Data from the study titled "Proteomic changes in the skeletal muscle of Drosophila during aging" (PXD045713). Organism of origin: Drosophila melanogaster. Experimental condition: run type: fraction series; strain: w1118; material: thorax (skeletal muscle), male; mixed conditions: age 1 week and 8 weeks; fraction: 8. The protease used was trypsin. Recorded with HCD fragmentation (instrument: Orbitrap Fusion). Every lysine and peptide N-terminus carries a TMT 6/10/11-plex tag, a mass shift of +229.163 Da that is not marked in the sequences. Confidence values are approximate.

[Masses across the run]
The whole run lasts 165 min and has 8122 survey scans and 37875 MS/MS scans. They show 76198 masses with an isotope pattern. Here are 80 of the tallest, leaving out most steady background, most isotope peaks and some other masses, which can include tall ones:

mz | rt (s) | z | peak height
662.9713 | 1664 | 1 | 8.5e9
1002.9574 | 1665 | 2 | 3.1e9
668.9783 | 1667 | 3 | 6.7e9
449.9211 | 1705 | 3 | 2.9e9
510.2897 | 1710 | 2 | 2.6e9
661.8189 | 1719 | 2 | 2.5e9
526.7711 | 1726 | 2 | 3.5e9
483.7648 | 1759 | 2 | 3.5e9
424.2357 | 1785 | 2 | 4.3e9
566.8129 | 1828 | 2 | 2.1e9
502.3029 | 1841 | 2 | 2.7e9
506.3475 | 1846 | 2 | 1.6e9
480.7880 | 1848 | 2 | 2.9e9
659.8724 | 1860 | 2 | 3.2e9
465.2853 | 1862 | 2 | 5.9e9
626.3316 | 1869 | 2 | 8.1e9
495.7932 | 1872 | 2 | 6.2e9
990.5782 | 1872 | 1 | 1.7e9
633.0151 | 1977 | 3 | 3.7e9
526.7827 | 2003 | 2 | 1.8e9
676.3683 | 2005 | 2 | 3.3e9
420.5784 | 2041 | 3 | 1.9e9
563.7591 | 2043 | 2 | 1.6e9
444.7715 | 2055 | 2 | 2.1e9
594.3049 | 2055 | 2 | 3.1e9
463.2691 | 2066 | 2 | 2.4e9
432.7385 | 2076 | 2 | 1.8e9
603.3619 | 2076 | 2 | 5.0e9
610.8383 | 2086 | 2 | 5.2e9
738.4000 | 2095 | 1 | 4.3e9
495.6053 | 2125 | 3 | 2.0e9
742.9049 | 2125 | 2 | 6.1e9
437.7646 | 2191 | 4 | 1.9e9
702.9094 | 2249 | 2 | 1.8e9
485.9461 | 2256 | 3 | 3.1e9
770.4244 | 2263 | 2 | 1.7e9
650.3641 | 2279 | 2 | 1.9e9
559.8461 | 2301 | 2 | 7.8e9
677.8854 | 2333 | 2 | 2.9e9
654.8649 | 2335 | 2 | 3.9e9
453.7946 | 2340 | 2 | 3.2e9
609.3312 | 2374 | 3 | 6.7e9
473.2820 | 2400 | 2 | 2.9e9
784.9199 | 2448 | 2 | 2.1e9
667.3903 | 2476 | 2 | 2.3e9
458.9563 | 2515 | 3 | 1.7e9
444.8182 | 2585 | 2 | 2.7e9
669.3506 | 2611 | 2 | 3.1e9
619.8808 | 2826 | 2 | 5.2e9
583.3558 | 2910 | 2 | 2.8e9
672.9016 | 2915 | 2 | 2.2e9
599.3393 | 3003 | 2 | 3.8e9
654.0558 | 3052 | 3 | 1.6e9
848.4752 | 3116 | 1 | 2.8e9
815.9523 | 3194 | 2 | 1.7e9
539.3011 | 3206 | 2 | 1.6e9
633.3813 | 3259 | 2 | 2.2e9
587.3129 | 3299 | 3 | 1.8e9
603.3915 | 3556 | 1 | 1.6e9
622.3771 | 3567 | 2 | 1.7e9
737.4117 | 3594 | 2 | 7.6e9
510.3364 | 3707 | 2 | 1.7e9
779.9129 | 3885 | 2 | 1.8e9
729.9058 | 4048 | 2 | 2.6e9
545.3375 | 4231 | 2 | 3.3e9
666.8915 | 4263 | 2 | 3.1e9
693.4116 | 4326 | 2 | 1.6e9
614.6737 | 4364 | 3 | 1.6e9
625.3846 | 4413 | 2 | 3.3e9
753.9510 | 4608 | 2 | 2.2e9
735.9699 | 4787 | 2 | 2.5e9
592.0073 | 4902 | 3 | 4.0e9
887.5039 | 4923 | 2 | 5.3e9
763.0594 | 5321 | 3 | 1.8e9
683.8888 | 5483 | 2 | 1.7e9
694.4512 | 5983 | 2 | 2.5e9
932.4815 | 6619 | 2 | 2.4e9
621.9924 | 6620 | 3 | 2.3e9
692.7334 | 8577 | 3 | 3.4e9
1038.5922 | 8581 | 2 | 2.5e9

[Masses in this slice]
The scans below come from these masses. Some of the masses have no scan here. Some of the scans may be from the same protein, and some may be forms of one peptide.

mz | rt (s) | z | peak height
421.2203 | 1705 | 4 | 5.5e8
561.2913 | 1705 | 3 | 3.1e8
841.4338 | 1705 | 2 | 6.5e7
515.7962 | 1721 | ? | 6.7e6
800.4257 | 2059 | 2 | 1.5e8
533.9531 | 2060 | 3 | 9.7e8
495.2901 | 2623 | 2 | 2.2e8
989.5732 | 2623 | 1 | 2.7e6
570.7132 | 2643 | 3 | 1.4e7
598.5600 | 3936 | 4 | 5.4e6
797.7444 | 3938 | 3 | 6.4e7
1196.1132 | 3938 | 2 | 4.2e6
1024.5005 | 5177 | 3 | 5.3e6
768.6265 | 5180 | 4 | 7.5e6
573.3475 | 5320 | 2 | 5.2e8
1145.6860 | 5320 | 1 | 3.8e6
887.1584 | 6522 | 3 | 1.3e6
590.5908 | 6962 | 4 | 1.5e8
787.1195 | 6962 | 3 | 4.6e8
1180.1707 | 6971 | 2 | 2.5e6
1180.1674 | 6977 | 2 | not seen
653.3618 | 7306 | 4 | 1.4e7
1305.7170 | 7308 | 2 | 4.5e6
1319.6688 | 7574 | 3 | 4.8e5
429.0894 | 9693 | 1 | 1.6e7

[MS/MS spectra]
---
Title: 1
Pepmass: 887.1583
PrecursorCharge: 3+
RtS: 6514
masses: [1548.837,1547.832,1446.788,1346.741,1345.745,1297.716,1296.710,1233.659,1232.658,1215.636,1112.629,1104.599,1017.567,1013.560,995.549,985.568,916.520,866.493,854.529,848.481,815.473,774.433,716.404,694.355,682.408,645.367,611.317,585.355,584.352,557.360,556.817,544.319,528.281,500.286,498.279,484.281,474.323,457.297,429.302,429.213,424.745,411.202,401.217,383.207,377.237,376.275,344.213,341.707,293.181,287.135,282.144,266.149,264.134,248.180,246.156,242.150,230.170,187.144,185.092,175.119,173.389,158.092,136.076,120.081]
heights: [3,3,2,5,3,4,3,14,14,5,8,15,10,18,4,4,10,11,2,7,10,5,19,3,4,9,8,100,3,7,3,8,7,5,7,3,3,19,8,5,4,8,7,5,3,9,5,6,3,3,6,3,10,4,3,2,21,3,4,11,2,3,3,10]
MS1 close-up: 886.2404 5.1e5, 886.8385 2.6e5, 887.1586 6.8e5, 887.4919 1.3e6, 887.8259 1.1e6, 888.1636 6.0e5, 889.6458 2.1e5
Assignments: b4+ at 585.355; intact tag at 230.170; b3+ at 457.297; y7+ at 716.404; b8+ at 1013.560; y11+ at 1104.599; y12+ 13C at 1233.659; y12+ at 1232.658; y1+ at 175.119; b7+ at 866.493; y10+ at 1017.567; imm. F at 120.081; PPS-H2O internal at 264.134; y8+ at 815.473; y9+ at 916.520; y6+ at 645.367; y5+ at 544.319; a3+ at 429.302; b9+ at 1112.629; b7-H2O+ at 848.481; PPSFV internal at 528.281; a4+ at 557.360; PPS internal at 282.144; y12-NH3+ at 1215.636; b2+ at 344.213; y10-H2O++ at 500.286; PPSF internal at 429.213; y13+ 13C at 1346.741; b11-H2O+ 13C at 1297.716; PS internal at 185.092; b5+ at 682.408; a8+ at 985.568; b8-H2O+ at 995.549; y13+ at 1345.745; b11-H2O+ at 1296.710; TGQ internal at 287.135; y15+ 13C at 1548.837; y2+ at 246.156; y15+ at 1547.832; y1-NH3+ at 158.092; y14+ at 1446.788; IQ internal at 242.150
Proposed peptides:
* GGIQPPSFVTTIQSTTVATGQLAR	99%
Protein: Titin (sls, Q9I7U4)

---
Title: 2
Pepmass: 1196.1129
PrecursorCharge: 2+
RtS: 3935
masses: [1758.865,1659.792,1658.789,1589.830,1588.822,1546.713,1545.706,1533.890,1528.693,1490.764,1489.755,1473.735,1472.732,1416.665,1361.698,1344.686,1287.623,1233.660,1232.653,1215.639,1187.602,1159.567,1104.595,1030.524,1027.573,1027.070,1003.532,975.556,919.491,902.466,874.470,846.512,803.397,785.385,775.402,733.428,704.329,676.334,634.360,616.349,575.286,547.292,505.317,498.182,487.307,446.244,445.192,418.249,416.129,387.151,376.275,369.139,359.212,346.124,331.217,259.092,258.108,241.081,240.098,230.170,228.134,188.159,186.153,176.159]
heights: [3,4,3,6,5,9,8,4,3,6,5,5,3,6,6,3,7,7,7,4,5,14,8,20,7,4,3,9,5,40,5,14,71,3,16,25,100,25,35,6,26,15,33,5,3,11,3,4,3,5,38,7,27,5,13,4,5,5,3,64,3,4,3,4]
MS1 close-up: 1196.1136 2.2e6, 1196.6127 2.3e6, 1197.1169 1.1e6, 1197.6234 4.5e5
Assignments: b4+ at 704.329; b5+ at 803.397; intact tag at 230.170; b6+ at 902.466; y1+ at 376.275; y3+ at 634.360; y2+ at 505.317; b1+ at 359.212; b3+ at 575.286; a4+ at 676.334; y4+ at 733.428; b7+ at 1030.524; a5+ at 775.402; a3+ at 547.292; y5+ at 846.512; b8+ at 1159.567; a1+ at 331.217; b2+ at 446.244; b11+ 13C at 1546.713; y6+ at 975.556; b11+ at 1545.706; y7+ at 1104.595; y8+ 13C at 1233.660; EQE-H2O internal at 369.139; b9+ at 1287.623; y8+ at 1232.653; y9+ at 1361.698; y3-H2O+ at 616.349; b10+ at 1416.665; y11+ 13C at 1589.830; y10+ 13C at 1490.764; EQE internal at 387.151; QE internal at 258.108; EE-H2O internal at 241.081; a6+ at 874.470; precursor-NH3++ at 1187.602; y10-NH3+ 13C at 1473.735; y10+ at 1489.755; y11+ at 1588.822; SEE internal at 346.124; a2+ at 418.249; EE internal at 259.092; y8-NH3+ at 1215.639; b12+ 13C at 1659.792; y10-NH3+ at 1472.732; QE-H2O internal at 240.098; b5-H2O+ at 785.385; SEEV internal at 445.192; VQ internal at 228.134; b12+ at 1658.789; y2-H2O+ at 487.307; b11-NH3+ at 1528.693
Proposed peptides:
* ESEEVVQEQEEIVEEK	99%
Protein: Titin (sls, Q9I7U4)

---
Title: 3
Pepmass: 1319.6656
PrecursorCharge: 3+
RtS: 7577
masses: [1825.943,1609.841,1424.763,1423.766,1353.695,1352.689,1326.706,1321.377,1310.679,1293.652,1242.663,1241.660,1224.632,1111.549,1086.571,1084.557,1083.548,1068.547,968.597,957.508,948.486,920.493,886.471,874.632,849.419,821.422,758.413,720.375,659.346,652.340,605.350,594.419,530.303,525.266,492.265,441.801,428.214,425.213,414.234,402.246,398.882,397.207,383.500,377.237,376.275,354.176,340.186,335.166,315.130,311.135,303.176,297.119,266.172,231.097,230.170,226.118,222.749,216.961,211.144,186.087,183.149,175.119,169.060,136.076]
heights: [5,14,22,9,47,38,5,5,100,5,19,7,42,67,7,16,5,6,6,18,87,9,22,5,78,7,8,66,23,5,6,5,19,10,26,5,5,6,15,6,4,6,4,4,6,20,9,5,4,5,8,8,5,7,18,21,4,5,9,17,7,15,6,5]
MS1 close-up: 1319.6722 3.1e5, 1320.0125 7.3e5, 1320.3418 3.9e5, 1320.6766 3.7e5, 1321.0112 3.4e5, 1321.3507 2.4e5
Assignments: y11+ at 1310.679; b6+ at 948.486; b5+ at 849.419; b7+ at 1111.549; b4+ at 720.375; b9+ 13C at 1353.695; b8+ at 1224.632; b9+ at 1352.689; b2+ at 492.265; y5+ at 659.346; y7+ at 886.471; QP internal at 226.118; PQQ internal at 354.176; y4+ at 530.303; intact tag at 230.170; y8+ at 957.508; GQ internal at 186.087; y1+ at 175.119; PLEGQ internal at 525.266; PL internal at 211.144; a6+ at 920.493; PLE internal at 340.186; y12+ at 1423.766; y2+ at 303.176; EGQ-H2O internal at 297.119; y6+ at 758.413; ET internal at 231.097; a5+ at 821.422; PL-CO internal at 183.149; PQQA internal at 425.213; y9-NH3+ at 1068.547; b3+ at 605.350; PLEG internal at 397.207; y3+ at 402.246; LEGQ internal at 428.214; PQQAQV internal at 652.340; imm. Y at 136.076; a7+ at 1083.548; y11-NH3+ at 1293.652; EGQ internal at 315.130; b1+ at 377.237
Proposed peptides:
* FDLDEVYLQPLEGQIETEGQLPQQAQVEQVQR	90%
Protein: Titin (sls, Q9I7U4)

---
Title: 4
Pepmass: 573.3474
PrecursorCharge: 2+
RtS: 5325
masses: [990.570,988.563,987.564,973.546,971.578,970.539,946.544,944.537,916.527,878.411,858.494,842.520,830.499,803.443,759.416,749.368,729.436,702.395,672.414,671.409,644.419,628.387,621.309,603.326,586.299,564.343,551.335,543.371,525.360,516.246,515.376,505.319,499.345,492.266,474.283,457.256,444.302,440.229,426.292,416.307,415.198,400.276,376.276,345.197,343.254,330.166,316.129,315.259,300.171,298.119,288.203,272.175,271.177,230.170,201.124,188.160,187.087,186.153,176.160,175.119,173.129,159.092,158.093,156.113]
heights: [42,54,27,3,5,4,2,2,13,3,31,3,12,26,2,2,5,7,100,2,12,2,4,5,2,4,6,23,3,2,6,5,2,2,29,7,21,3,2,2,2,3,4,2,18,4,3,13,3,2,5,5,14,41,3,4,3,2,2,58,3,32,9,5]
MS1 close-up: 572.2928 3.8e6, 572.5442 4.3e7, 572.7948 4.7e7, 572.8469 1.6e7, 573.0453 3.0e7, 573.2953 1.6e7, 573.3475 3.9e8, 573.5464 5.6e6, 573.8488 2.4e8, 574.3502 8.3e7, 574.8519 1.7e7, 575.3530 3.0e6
Assignments: b4+ at 672.414; y1+ at 175.119; intact tag at 230.170; imm. W at 159.092; b5+ at 858.494; y3+ at 474.283; y6+ at 803.443; b3+ at 543.371; b2+ at 444.302; b1+ at 343.254; y2-NH3+ at 271.177; a1+ at 315.259; a5+ at 830.499; a4+ at 644.419; y1-NH3+ at 158.093; y3-NH3+ at 457.256; y5+ at 702.395; a3+ at 515.376; WL-CO internal at 272.175; y2+ at 288.203; y4+ at 603.326; b6+ at 971.578; precursor-H2O++ at 564.343; TVE internal at 330.166; b3-H2O+ at 525.360; WL internal at 300.171; EW internal at 316.129; TV internal at 201.124; TV-CO internal at 173.129; EW-H2O internal at 298.119; b2-H2O+ at 426.292; TVEW internal at 516.246; a2+ at 416.307; y4-NH3+ at 586.299; VEW internal at 415.198
Proposed peptides:
* LTVEWLR	99%
Protein: Titin (sls, Q9I7U4)

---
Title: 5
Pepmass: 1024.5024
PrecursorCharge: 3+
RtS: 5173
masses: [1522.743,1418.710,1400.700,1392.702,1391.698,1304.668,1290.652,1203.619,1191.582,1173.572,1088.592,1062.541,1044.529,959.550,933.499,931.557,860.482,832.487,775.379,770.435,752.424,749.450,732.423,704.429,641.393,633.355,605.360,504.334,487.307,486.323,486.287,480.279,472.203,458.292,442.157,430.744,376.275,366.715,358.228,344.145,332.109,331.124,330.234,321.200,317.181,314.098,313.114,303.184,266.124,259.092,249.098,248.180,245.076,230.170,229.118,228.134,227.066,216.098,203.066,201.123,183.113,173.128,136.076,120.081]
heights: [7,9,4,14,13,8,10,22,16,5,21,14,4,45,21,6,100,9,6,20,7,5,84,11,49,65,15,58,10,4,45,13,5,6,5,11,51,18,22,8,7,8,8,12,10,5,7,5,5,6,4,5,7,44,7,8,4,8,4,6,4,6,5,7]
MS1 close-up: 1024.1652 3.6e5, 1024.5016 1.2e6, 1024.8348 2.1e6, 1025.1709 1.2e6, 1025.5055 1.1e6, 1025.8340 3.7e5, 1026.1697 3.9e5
Assignments: b5+ at 860.482; b4+ at 732.423; b3+ at 633.355; y2+ at 504.334; y1+ at 376.275; y3+ at 641.393; b6+ at 959.550; b2+ at 486.287; intact tag at 230.170; b1+ at 358.228; b8+ at 1203.619; b7+ at 1088.592; y5+ at 933.499; y4+ at 770.435; y7+ at 1191.582; a3+ at 605.360; y9+ 13C at 1392.702; y6+ at 1062.541; y9+ at 1391.698; y3++ at 321.200; a4+ at 704.429; b9+ at 1290.652; y2-NH3+ at 487.307; a5+ at 832.487; b10+ at 1418.710; VQ internal at 228.134; a1+ at 330.234; SQ internal at 216.098; DSQ internal at 331.124; VED internal at 344.145; y8+ at 1304.668; ED internal at 245.076; VE internal at 229.118; y10+ at 1522.743; DSQ-H2O internal at 313.114; imm. F at 120.081; y4-H2O+ at 752.424; EDS internal at 332.109; SL internal at 201.123; a2+ at 458.292; SL-CO internal at 173.128; EE internal at 259.092; a6+ at 931.557; QVED internal at 472.203; EDS-H2O internal at 314.098; HQ internal at 266.124; imm. Y at 136.076; y7-H2O+ at 1173.572; DS internal at 203.066; SL-H2O internal at 183.113; b10-H2O+ at 1400.700; ED-H2O internal at 227.066; y2-H2O+ at 486.323; y6-H2O+ at 1044.529
Proposed peptides:
* QQFVQVEDSQMMSLEEYEHQK	99%
Protein: Titin (sls, Q9I7U4)

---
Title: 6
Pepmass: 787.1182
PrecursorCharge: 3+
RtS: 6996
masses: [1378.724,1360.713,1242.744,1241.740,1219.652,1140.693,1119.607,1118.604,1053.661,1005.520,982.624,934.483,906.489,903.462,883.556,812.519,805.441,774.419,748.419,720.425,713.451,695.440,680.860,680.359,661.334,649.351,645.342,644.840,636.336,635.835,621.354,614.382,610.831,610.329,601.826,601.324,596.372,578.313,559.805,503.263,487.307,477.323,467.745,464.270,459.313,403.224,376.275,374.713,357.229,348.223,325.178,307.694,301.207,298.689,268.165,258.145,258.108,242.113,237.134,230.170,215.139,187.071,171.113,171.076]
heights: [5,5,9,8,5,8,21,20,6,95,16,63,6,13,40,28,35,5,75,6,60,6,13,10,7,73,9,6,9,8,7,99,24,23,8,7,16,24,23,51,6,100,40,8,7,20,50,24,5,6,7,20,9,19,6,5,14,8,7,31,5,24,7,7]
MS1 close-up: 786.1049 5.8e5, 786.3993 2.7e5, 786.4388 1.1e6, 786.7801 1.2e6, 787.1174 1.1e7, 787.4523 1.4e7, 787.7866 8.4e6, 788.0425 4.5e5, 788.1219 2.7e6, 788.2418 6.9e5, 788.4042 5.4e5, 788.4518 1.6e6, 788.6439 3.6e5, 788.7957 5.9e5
Assignments: y2+ at 477.323; y3+ at 614.382; b8+ at 1005.520; b5+ at 748.419; b4+ at 649.351; b7+ at 934.483; y4+ at 713.451; y1+ at 376.275; y6+ at 883.556; b6+ at 805.441; intact tag at 230.170; y5+ at 812.519; GE internal at 187.071; b3+ at 578.313; b9+ 13C at 1119.607; y3++ at 307.694; b9+ at 1118.604; y3-H2O++ at 298.689; y3-H2O+ at 596.372; y7+ at 982.624; GEA internal at 258.108; y10+ 13C at 1242.744; b1+ at 301.207; y9+ at 1140.693; b2+ at 464.270; y10+ at 1241.740; a4+ at 621.354; VH internal at 237.134; AV internal at 171.113; y2-H2O+ at 459.313; a7+ at 906.489; y8+ at 1053.661; y4-H2O++ at 348.223; a5+ at 720.425; y4-H2O+ at 695.440; b10+ at 1219.652; SAV internal at 258.145; IT internal at 215.139; y4++ at 357.229
Proposed peptides:
* AYNAVGEAITSAVAVVHTK	99%
Protein: Titin (sls, Q9I7U4)

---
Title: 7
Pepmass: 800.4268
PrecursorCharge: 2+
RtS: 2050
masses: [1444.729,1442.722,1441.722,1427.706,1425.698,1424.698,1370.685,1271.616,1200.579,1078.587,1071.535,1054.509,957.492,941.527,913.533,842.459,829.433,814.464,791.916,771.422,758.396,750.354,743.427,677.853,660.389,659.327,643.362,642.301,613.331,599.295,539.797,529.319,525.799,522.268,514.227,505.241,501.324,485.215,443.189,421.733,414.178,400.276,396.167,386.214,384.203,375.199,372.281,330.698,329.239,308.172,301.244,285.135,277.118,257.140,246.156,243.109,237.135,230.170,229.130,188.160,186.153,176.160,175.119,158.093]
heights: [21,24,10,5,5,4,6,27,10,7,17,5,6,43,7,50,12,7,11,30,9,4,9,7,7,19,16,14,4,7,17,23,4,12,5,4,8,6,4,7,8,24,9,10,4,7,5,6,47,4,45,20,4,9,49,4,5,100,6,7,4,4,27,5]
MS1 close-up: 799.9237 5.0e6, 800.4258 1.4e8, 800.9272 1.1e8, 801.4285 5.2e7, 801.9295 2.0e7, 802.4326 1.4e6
Assignments: intact tag at 230.170; b6+ at 842.459; y2+ at 246.156; b1+ at 329.239; a1+ at 301.244; b7+ at 941.527; b5+ at 771.422; y1+ at 175.119; y11+ at 1271.616; b2+ at 400.276; b3+ at 529.319; HF internal at 285.135; y5+ at 659.327; b8++ at 539.797; y9+ at 1071.535; b4+ at 643.362; y5-NH3+ at 642.301; y7+ at 829.433; y4+ at 522.268; precursor-NH3++ at 791.916; y10+ at 1200.579; HFE-H2O internal at 396.167; a5+ at 743.427; HF-CO internal at 257.140; y6+ at 758.396; HFE internal at 414.178; a3+ at 501.324; b10++ at 677.853; y3+ at 375.199; a6+ at 814.464; b8+ at 1078.587; a7+ at 913.533; y2-NH3+ at 229.130; y8+ at 957.492; HFEA internal at 485.215; y1-NH3+ at 158.093; a2+ at 372.281; VH internal at 237.135; y9-NH3+ at 1054.509; FE internal at 277.118; b9++ at 613.331; AENQ internal at 443.189; AVH internal at 308.172; NQ internal at 243.109; VHF internal at 384.203; y4-NH3+ at 505.241
Proposed peptides:
* VAENQAVHFEAR	99%
Protein: Titin (sls, Q9I7U4)

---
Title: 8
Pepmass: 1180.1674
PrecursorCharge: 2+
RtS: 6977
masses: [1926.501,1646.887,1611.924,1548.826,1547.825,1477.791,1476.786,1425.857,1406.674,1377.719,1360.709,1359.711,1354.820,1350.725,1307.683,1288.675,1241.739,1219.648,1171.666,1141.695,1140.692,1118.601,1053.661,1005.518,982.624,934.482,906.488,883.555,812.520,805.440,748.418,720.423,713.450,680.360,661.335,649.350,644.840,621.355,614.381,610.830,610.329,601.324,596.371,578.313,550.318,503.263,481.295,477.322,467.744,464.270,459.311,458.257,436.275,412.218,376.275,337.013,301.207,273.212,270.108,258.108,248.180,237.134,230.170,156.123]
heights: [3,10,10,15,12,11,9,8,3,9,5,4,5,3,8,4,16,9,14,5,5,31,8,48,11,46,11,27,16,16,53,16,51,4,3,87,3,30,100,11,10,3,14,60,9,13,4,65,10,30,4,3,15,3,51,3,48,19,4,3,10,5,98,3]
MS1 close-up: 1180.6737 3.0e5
The same neutral mass as scan 6, in a different charge state and at about the same time. Recurring here: that scan's y3+, y4+, y5+, y6+, y7+, y8+, y9+ and y10+.
Assignments: y3+ at 614.381; intact tag at 230.170; b4+ at 649.350; y2+ at 477.322; b3+ at 578.313; b5+ at 748.418; y1+ at 376.275; y4+ at 713.450; b8+ at 1005.518; b1+ at 301.207; b7+ at 934.482; b9+ at 1118.601; a4+ at 621.355; b2+ at 464.270; y6+ at 883.555; a1+ at 273.212; y5+ at 812.520; y10+ at 1241.739; b6+ at 805.440; a5+ at 720.423; a2+ at 436.275; b14+ 13C at 1548.826; precursor-NH3++ at 1171.666; y3-H2O+ at 596.371; b14+ at 1547.825; y7+ at 982.624; a7+ at 906.488; b13+ 13C at 1477.791; y14+ at 1611.924; b15+ at 1646.887; b12+ at 1377.719; b13+ at 1476.786; b10+ at 1219.648; a3+ at 550.318; y12+ at 1425.857; y8+ at 1053.661; b12-H2O+ 13C at 1360.709; y11+ at 1354.820; y9+ 13C at 1141.695; VH internal at 237.134; y9+ at 1140.692; b12-H2O+ at 1359.711; y2-H2O+ at 459.311; b11-H2O+ at 1288.675; GEA internal at 258.108
Proposed peptides:
* AYNAVGEAITSAVAVVHTK	99%
Protein: Titin (sls, Q9I7U4)

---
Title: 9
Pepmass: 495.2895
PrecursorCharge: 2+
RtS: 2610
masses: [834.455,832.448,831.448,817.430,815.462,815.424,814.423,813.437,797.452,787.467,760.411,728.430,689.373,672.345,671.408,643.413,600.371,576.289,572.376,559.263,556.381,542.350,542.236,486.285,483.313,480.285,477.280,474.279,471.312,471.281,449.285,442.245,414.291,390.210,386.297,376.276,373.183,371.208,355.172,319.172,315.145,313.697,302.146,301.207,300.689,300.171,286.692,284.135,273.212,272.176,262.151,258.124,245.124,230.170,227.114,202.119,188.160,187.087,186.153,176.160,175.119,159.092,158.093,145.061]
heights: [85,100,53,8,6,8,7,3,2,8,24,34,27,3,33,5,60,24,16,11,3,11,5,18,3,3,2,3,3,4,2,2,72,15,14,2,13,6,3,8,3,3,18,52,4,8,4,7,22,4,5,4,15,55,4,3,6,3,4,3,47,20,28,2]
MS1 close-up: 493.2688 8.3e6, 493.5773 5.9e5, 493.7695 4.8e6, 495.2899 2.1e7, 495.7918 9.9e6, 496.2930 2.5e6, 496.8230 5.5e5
Assignments: b2+ at 414.291; b3+ at 600.371; intact tag at 230.170; b1+ at 301.207; y1+ at 175.119; b5+ at 728.430; b4+ at 671.408; y1-NH3+ at 158.093; y6+ at 689.373; y5+ at 576.289; a1+ at 273.212; imm. W at 159.092; y3-NH3+ at 302.146; precursor-H2O++ at 486.285; a3+ at 572.376; y4+ at 390.210; y2-NH3+ at 245.124; a2+ at 386.297; y4-NH3+ at 373.183; y5-NH3+ at 559.263; a6+ at 787.467; y3+ at 319.172; LW internal at 300.171; b6+ at 815.462; LWA internal at 371.208; a4+ at 643.413; y2+ at 262.151; WA internal at 258.124; LW-CO internal at 272.176; WAG internal at 315.145; y6-NH3+ at 672.345; GS internal at 145.061; b6-H2O+ at 797.452
Proposed peptides:
* ALWAGSR	99%
Protein: Titin (sls, Q9I7U4)

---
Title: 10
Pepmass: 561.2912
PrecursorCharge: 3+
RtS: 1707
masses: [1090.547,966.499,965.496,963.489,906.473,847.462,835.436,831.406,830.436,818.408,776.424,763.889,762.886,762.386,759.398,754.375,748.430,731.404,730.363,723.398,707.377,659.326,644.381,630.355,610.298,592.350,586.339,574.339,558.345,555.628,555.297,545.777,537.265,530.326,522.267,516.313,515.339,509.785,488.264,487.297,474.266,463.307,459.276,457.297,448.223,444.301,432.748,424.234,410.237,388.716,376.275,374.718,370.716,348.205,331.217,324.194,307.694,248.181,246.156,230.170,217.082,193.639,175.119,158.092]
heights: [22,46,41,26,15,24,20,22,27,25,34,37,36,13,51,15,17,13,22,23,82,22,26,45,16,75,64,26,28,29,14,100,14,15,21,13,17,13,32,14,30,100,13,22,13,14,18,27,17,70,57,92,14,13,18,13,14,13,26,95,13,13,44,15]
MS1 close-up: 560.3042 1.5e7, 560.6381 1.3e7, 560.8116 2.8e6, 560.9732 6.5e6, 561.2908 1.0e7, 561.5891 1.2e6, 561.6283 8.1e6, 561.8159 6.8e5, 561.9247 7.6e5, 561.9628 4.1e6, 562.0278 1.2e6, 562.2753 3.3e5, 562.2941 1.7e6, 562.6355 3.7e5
Assignments: intact tag at 230.170; b3+ at 586.339; y1+ at 175.119; a3+ at 558.345; y2+ at 246.156; b4+ at 723.398; y7+ at 831.406; b2+ at 457.297; y5+ at 659.326; y6+ at 730.363; y4+ at 522.267; b11++ at 754.375; y1-NH3+ at 158.092
Proposed peptides:
* INEHQTAHFEAR	99%
Protein: Titin (sls, Q9I7U4)
Probable second peptide in the scan: RFNEAQDESK (3+), giving y1+ at 376.275; y2+ at 463.307; y3+ at 592.350; y4+ at 707.377; b4+ at 776.424; y5+ at 835.436; b5+ at 847.462; y6+ at 906.473; b7+ at 1090.547

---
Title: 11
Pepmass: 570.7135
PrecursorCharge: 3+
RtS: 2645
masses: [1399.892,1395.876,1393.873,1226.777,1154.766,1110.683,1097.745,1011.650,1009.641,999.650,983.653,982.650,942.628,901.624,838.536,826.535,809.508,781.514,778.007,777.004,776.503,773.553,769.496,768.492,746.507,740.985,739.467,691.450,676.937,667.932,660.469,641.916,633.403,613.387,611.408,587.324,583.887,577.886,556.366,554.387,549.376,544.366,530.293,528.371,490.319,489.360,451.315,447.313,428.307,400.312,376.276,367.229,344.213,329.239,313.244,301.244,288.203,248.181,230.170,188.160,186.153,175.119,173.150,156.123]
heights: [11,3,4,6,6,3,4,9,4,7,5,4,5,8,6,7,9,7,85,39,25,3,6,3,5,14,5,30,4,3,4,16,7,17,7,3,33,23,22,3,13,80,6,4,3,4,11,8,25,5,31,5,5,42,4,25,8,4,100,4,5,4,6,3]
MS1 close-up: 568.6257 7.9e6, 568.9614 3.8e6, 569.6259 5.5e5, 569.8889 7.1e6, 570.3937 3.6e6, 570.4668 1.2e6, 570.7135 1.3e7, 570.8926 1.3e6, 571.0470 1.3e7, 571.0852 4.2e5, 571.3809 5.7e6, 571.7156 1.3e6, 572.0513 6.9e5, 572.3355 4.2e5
Assignments: intact tag at 230.170; y3+ at 544.366; b1+ at 329.239; b7++ at 583.887; y1+ at 376.276; y9++ at 691.450; b2+ at 428.307; a1+ at 301.244; y7++ at 577.886; b3+ at 556.366; b4+ at 613.387; y8++ at 641.916; y6++ at 549.376; y4++ at 451.315; b6+ at 809.508; y2+ at 447.313; y4+ at 901.624; GPVK internal at 611.408; y8-NH3++ at 633.403; a6+ at 781.514; y7+ at 1154.766; a2+ at 400.312; a3+ at 528.371; y6+ at 1097.745; b9++ at 667.932; PVK internal at 554.387
Proposed peptides:
* VVQGPVKPAK	99%
Protein: Titin (sls, Q9I7U4)

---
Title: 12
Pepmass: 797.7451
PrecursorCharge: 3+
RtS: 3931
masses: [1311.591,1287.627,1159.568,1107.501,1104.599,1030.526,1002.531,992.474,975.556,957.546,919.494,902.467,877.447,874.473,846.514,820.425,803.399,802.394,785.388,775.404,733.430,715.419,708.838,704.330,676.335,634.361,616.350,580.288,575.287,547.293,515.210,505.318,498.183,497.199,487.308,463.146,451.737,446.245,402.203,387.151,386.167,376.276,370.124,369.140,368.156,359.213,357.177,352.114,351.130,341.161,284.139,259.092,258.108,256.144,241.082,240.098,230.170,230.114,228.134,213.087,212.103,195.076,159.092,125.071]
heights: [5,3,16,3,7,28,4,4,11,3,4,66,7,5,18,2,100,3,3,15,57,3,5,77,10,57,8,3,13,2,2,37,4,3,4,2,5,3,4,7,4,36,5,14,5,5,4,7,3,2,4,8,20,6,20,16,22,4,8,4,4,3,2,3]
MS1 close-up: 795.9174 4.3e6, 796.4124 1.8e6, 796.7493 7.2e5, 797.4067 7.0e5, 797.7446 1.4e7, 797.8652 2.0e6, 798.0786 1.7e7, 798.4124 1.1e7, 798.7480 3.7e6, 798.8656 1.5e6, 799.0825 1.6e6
The same neutral mass as scan 2, at another charge and at about the same time. Recurring here: scan 2's b9+, y1+, y2+, y3+, y4+, y5+, y6+ and y7+.
Assignments: b5+ at 803.399; b4+ at 704.330; b6+ at 902.467; y3+ at 634.361; y4+ at 733.430; y2+ at 505.318; y1+ at 376.276; b7+ at 1030.526; intact tag at 230.170; EE-H2O internal at 241.082; QE internal at 258.108; y5+ at 846.514; QE-H2O internal at 240.098; b8+ at 1159.568; a5+ at 775.404; EQE-H2O internal at 369.140; b3+ at 575.287; y6+ at 975.556; a4+ at 676.335; y3-H2O+ at 616.350; EE internal at 259.092; VQ internal at 228.134; EQE internal at 387.151; y7+ at 1104.599; a6+ at 874.473; b1+ at 359.213; QEQ-H2O internal at 368.156; y2-H2O+ at 487.308; QEQ internal at 386.167; a7+ at 1002.531; QE-CO internal at 230.114; VQE internal at 357.177; b2+ at 446.245; b9+ at 1287.627; y6-H2O+ at 957.546; b5-H2O+ at 785.388; y4-H2O+ at 715.419; QEQE internal at 515.210; a3+ at 547.293
Proposed peptides:
* ESEEVVQEQEEIVEEK	99%
Protein: Titin (sls, Q9I7U4)

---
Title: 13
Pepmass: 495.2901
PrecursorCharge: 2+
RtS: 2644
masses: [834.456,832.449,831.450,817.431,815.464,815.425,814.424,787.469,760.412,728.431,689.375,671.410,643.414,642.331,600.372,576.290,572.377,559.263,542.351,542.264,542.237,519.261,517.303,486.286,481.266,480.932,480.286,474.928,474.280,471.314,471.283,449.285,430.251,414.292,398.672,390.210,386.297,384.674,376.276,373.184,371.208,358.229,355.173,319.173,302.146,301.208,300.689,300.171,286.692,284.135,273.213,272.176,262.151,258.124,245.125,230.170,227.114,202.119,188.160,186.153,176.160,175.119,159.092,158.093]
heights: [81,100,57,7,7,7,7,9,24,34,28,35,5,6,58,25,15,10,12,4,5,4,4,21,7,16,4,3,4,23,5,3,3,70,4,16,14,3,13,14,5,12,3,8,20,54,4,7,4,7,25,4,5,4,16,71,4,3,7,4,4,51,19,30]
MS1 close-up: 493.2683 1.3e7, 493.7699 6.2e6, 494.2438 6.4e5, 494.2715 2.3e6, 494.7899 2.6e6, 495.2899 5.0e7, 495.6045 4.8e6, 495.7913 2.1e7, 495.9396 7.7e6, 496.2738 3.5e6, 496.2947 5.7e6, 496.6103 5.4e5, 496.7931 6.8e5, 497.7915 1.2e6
The same precursor as scan 9. The peaks in common include that scan's b5+, b6+, y1+, y2+, y3+, y4+, y5+ and y6+.
Assignments: intact tag at 230.170; b2+ at 414.292; b3+ at 600.372; b1+ at 301.208; y1+ at 175.119; b4+ at 671.410; b5+ at 728.431; y1-NH3+ at 158.093; y6+ at 689.375; y5+ at 576.290; a1+ at 273.213; precursor-H2O++ at 486.286; y3-NH3+ at 302.146; imm. W at 159.092; y2-NH3+ at 245.125; y4+ at 390.210; a3+ at 572.377; y4-NH3+ at 373.184; a2+ at 386.297; y5-NH3+ at 559.263; a6+ at 787.469; y3+ at 319.173; LW internal at 300.171; b6+ at 815.464; a4+ at 643.414; LWA internal at 371.208; y2+ at 262.151; LW-CO internal at 272.176; WA internal at 258.124
Proposed peptides:
* ALWAGSR	99%
Protein: Titin (sls, Q9I7U4)

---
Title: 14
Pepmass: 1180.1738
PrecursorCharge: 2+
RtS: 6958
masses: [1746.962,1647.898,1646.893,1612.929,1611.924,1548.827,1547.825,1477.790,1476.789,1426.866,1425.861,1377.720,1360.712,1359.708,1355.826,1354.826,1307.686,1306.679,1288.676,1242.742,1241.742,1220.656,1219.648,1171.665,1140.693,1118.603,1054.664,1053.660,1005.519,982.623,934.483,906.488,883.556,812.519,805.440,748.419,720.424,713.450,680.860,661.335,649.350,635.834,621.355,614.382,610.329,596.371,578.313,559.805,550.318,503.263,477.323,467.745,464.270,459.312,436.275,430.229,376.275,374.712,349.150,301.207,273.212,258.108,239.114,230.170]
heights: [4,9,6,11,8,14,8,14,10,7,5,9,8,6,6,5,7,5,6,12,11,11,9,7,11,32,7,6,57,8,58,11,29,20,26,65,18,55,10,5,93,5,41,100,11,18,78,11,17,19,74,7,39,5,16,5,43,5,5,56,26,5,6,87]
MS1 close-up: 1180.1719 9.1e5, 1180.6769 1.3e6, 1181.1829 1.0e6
Same neutral mass as scan 6, at another charge. The peaks in common include scan 6's y3+, y4+, y5+, y6+, y7+, y8+, y9+ and y10+.
Assignments: y3+ at 614.382; b4+ at 649.350; intact tag at 230.170; b3+ at 578.313; y2+ at 477.323; b5+ at 748.419; b7+ at 934.483; b8+ at 1005.519; b1+ at 301.207; y4+ at 713.450; y1+ at 376.275; a4+ at 621.355; b2+ at 464.270; b9+ at 1118.603; y6+ at 883.556; a1+ at 273.212; b6+ at 805.440; y5+ at 812.519; a5+ at 720.424; y3-H2O+ at 596.371; a3+ at 550.318; a2+ at 436.275; b14+ 13C at 1548.827; b13+ 13C at 1477.790; y10+ 13C at 1242.742; y10+ at 1241.742; a7+ at 906.488; y14+ 13C at 1612.929; b10+ 13C at 1220.656; y9+ at 1140.693; b13+ at 1476.789; b12+ at 1377.720; b10+ at 1219.648; b15+ 13C at 1647.898; y14+ at 1611.924; y7+ at 982.623; b14+ at 1547.825; b12-H2O+ 13C at 1360.712; b11+ 13C at 1307.686; y8+ 13C at 1054.664; precursor-NH3++ at 1171.665; y12+ 13C at 1426.866; b15+ at 1646.893; b12-H2O+ at 1359.708; HT internal at 239.114; y11+ 13C at 1355.826; b11-H2O+ at 1288.676; y8+ at 1053.660; GEA internal at 258.108; y11+ at 1354.826; YNA internal at 349.150; b11+ at 1306.679; y2-H2O+ at 459.312; y12+ at 1425.861
Proposed peptides:
* AYNAVGEAITSAVAVVHTK	99%
Protein: Titin (sls, Q9I7U4)

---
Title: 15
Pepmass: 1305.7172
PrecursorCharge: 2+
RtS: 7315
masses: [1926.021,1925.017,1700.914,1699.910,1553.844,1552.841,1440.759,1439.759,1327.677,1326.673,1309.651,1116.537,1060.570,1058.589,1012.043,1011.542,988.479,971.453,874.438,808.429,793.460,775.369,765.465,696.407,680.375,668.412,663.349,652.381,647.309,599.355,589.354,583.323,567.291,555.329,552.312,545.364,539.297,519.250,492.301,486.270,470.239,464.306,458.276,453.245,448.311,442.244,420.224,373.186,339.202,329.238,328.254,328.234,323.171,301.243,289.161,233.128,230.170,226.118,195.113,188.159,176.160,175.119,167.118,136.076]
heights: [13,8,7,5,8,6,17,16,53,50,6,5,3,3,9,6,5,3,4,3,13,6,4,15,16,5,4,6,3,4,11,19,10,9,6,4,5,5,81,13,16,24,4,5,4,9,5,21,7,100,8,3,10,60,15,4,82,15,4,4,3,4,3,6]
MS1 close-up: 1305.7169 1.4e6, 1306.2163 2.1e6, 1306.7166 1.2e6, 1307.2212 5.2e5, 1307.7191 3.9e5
Assignments: b1+ at 329.238; intact tag at 230.170; b2+ at 492.301; a1+ at 301.243; y12+ 13C at 1327.677; y12+ at 1326.673; a2+ at 464.306; PQF internal at 373.186; PPQFI internal at 583.323; y13+ 13C at 1440.759; PPPQFI internal at 680.375; PPQF internal at 470.239; y13+ at 1439.759; y3+ at 289.161; PQ internal at 226.118; PPQFII internal at 696.407; y17+ 13C at 1926.021; PQFI internal at 486.270; b3+ at 589.354; PPQ internal at 323.171; PPPQF internal at 567.291; y18++ 13C at 1012.043; y14+ 13C at 1553.844; y17+ at 1925.017; PLQ internal at 339.202; y15+ 13C at 1700.914; y12-NH3+ at 1309.651; PLQNV internal at 552.312; y7+ at 775.369; imm. Y at 136.076; y14+ at 1552.841; y18++ at 1011.542; PPPQ internal at 420.224; PLQN internal at 453.245; y15+ at 1699.910; y5+ at 519.250; y10+ at 1116.537; y9+ at 988.479; y8+ at 874.438; y1+ at 175.119; PQFII internal at 599.355; PP internal at 195.113; y9-NH3+ at 971.453; PP-CO internal at 167.118; b7+ at 1058.589; y6+ at 647.309
Proposed peptides:
* VYPPPQFIIPLQNVQQTEGGR	99%
Protein: Titin (sls, Q9I7U4)

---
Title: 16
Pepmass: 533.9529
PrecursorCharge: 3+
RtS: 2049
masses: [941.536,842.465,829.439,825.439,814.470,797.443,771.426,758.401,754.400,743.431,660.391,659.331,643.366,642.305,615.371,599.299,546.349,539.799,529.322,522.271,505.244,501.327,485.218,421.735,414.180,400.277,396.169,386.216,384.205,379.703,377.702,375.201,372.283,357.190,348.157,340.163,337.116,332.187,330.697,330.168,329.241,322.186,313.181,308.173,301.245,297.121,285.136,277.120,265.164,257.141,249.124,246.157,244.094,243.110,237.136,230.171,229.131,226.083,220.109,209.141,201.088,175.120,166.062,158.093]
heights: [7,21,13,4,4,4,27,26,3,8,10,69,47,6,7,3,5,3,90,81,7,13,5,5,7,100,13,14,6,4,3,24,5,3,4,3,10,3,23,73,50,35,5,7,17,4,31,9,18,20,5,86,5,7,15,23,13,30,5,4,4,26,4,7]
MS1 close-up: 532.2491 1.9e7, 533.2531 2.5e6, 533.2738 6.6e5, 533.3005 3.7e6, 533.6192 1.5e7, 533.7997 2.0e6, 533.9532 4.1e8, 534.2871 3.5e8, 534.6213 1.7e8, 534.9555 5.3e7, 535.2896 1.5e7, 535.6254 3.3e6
The same neutral mass as scan 7, in a different charge state and at about the same time. Shared peaks include that scan's b8++, y1+, y2+, y3+, y4+, y5+, y6+ and y7+.
Assignments: b2+ at 400.277; b3+ at 529.322; y2+ at 246.157; y4+ at 522.271; y5++ at 330.168; y5+ at 659.331; b1+ at 329.241; b4+ at 643.366; HF internal at 285.136; EN-H2O internal at 226.083; b5+ at 771.426; y1+ at 175.120; y6+ at 758.401; y3+ at 375.201; intact tag at 230.171; b6+ at 842.465; HF-CO internal at 257.141; a1+ at 301.245; VH internal at 237.136; HFE-H2O internal at 396.169; y2-NH3+ at 229.131; y7+ at 829.439; a3+ at 501.327; FE internal at 277.120; a5+ at 743.431; NQ internal at 243.110; AVH internal at 308.173; b7+ at 941.536; y1-NH3+ at 158.093; HFE internal at 414.180; y4-NH3+ at 505.244; a4+ at 615.371; y5-NH3+ at 642.305; VHF internal at 384.205; EN internal at 244.094; a2+ at 372.283; FE-CO internal at 249.124; HFEA internal at 485.218; y6++ at 379.703; a6+ at 814.470; AE internal at 201.088; b6-NH3+ at 825.439; FEA internal at 348.157; VH-CO internal at 209.141; b8++ at 539.799; b5-NH3+ at 754.400; y3-H2O+ at 357.190
Proposed peptides:
* VAENQAVHFEAR	99%
Protein: Titin (sls, Q9I7U4)

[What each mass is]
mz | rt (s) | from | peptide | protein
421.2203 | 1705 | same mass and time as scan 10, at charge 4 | INEHQTAHFEAR | sls
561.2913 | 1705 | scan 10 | INEHQTAHFEAR | sls
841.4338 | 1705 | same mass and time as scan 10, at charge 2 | INEHQTAHFEAR | sls
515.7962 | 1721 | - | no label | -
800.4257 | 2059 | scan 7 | VAENQAVHFEAR | sls
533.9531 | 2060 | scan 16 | VAENQAVHFEAR | sls
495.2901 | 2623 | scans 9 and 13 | ALWAGSR | sls
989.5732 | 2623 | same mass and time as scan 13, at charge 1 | ALWAGSR | sls
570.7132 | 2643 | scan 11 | VVQGPVKPAK | sls
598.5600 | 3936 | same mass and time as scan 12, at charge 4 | ESEEVVQEQEEIVEEK | sls
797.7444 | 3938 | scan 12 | ESEEVVQEQEEIVEEK | sls
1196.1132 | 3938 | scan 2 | ESEEVVQEQEEIVEEK | sls
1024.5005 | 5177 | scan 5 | QQFVQVEDSQMMSLEEYEHQK | sls
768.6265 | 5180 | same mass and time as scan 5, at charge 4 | QQFVQVEDSQMMSLEEYEHQK | sls
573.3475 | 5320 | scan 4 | LTVEWLR | sls
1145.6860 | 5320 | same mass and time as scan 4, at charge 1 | LTVEWLR | sls
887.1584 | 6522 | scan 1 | GGIQPPSFVTTIQSTTVATGQLAR | sls
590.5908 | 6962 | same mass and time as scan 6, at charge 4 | AYNAVGEAITSAVAVVHTK | sls
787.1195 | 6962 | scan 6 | AYNAVGEAITSAVAVVHTK | sls
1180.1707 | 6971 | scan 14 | AYNAVGEAITSAVAVVHTK | sls
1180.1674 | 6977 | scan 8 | AYNAVGEAITSAVAVVHTK | sls
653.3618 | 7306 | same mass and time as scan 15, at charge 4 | VYPPPQFIIPLQNVQQTEGGR | sls
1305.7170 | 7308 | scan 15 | VYPPPQFIIPLQNVQQTEGGR | sls
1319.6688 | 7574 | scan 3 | FDLDEVYLQPLEGQIETEGQLPQQAQVEQVQR | sls
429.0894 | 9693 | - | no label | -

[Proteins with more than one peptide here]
- Scans 1, 2, 3, 4, 5, 6, 7, 8, 9, 10, 11, 12, 13, 14, 15 and 16: 11 peptides of Titin (sls, Q9I7U4). These scans cover residues 614-634, 1634-1652, 1702-1713, 1722-1728, 2368-2379, 3580-3586, 4383-4392, 4492-4515, 4985-5016, 5210-5230 and 5742-5757 of its 18141 residues.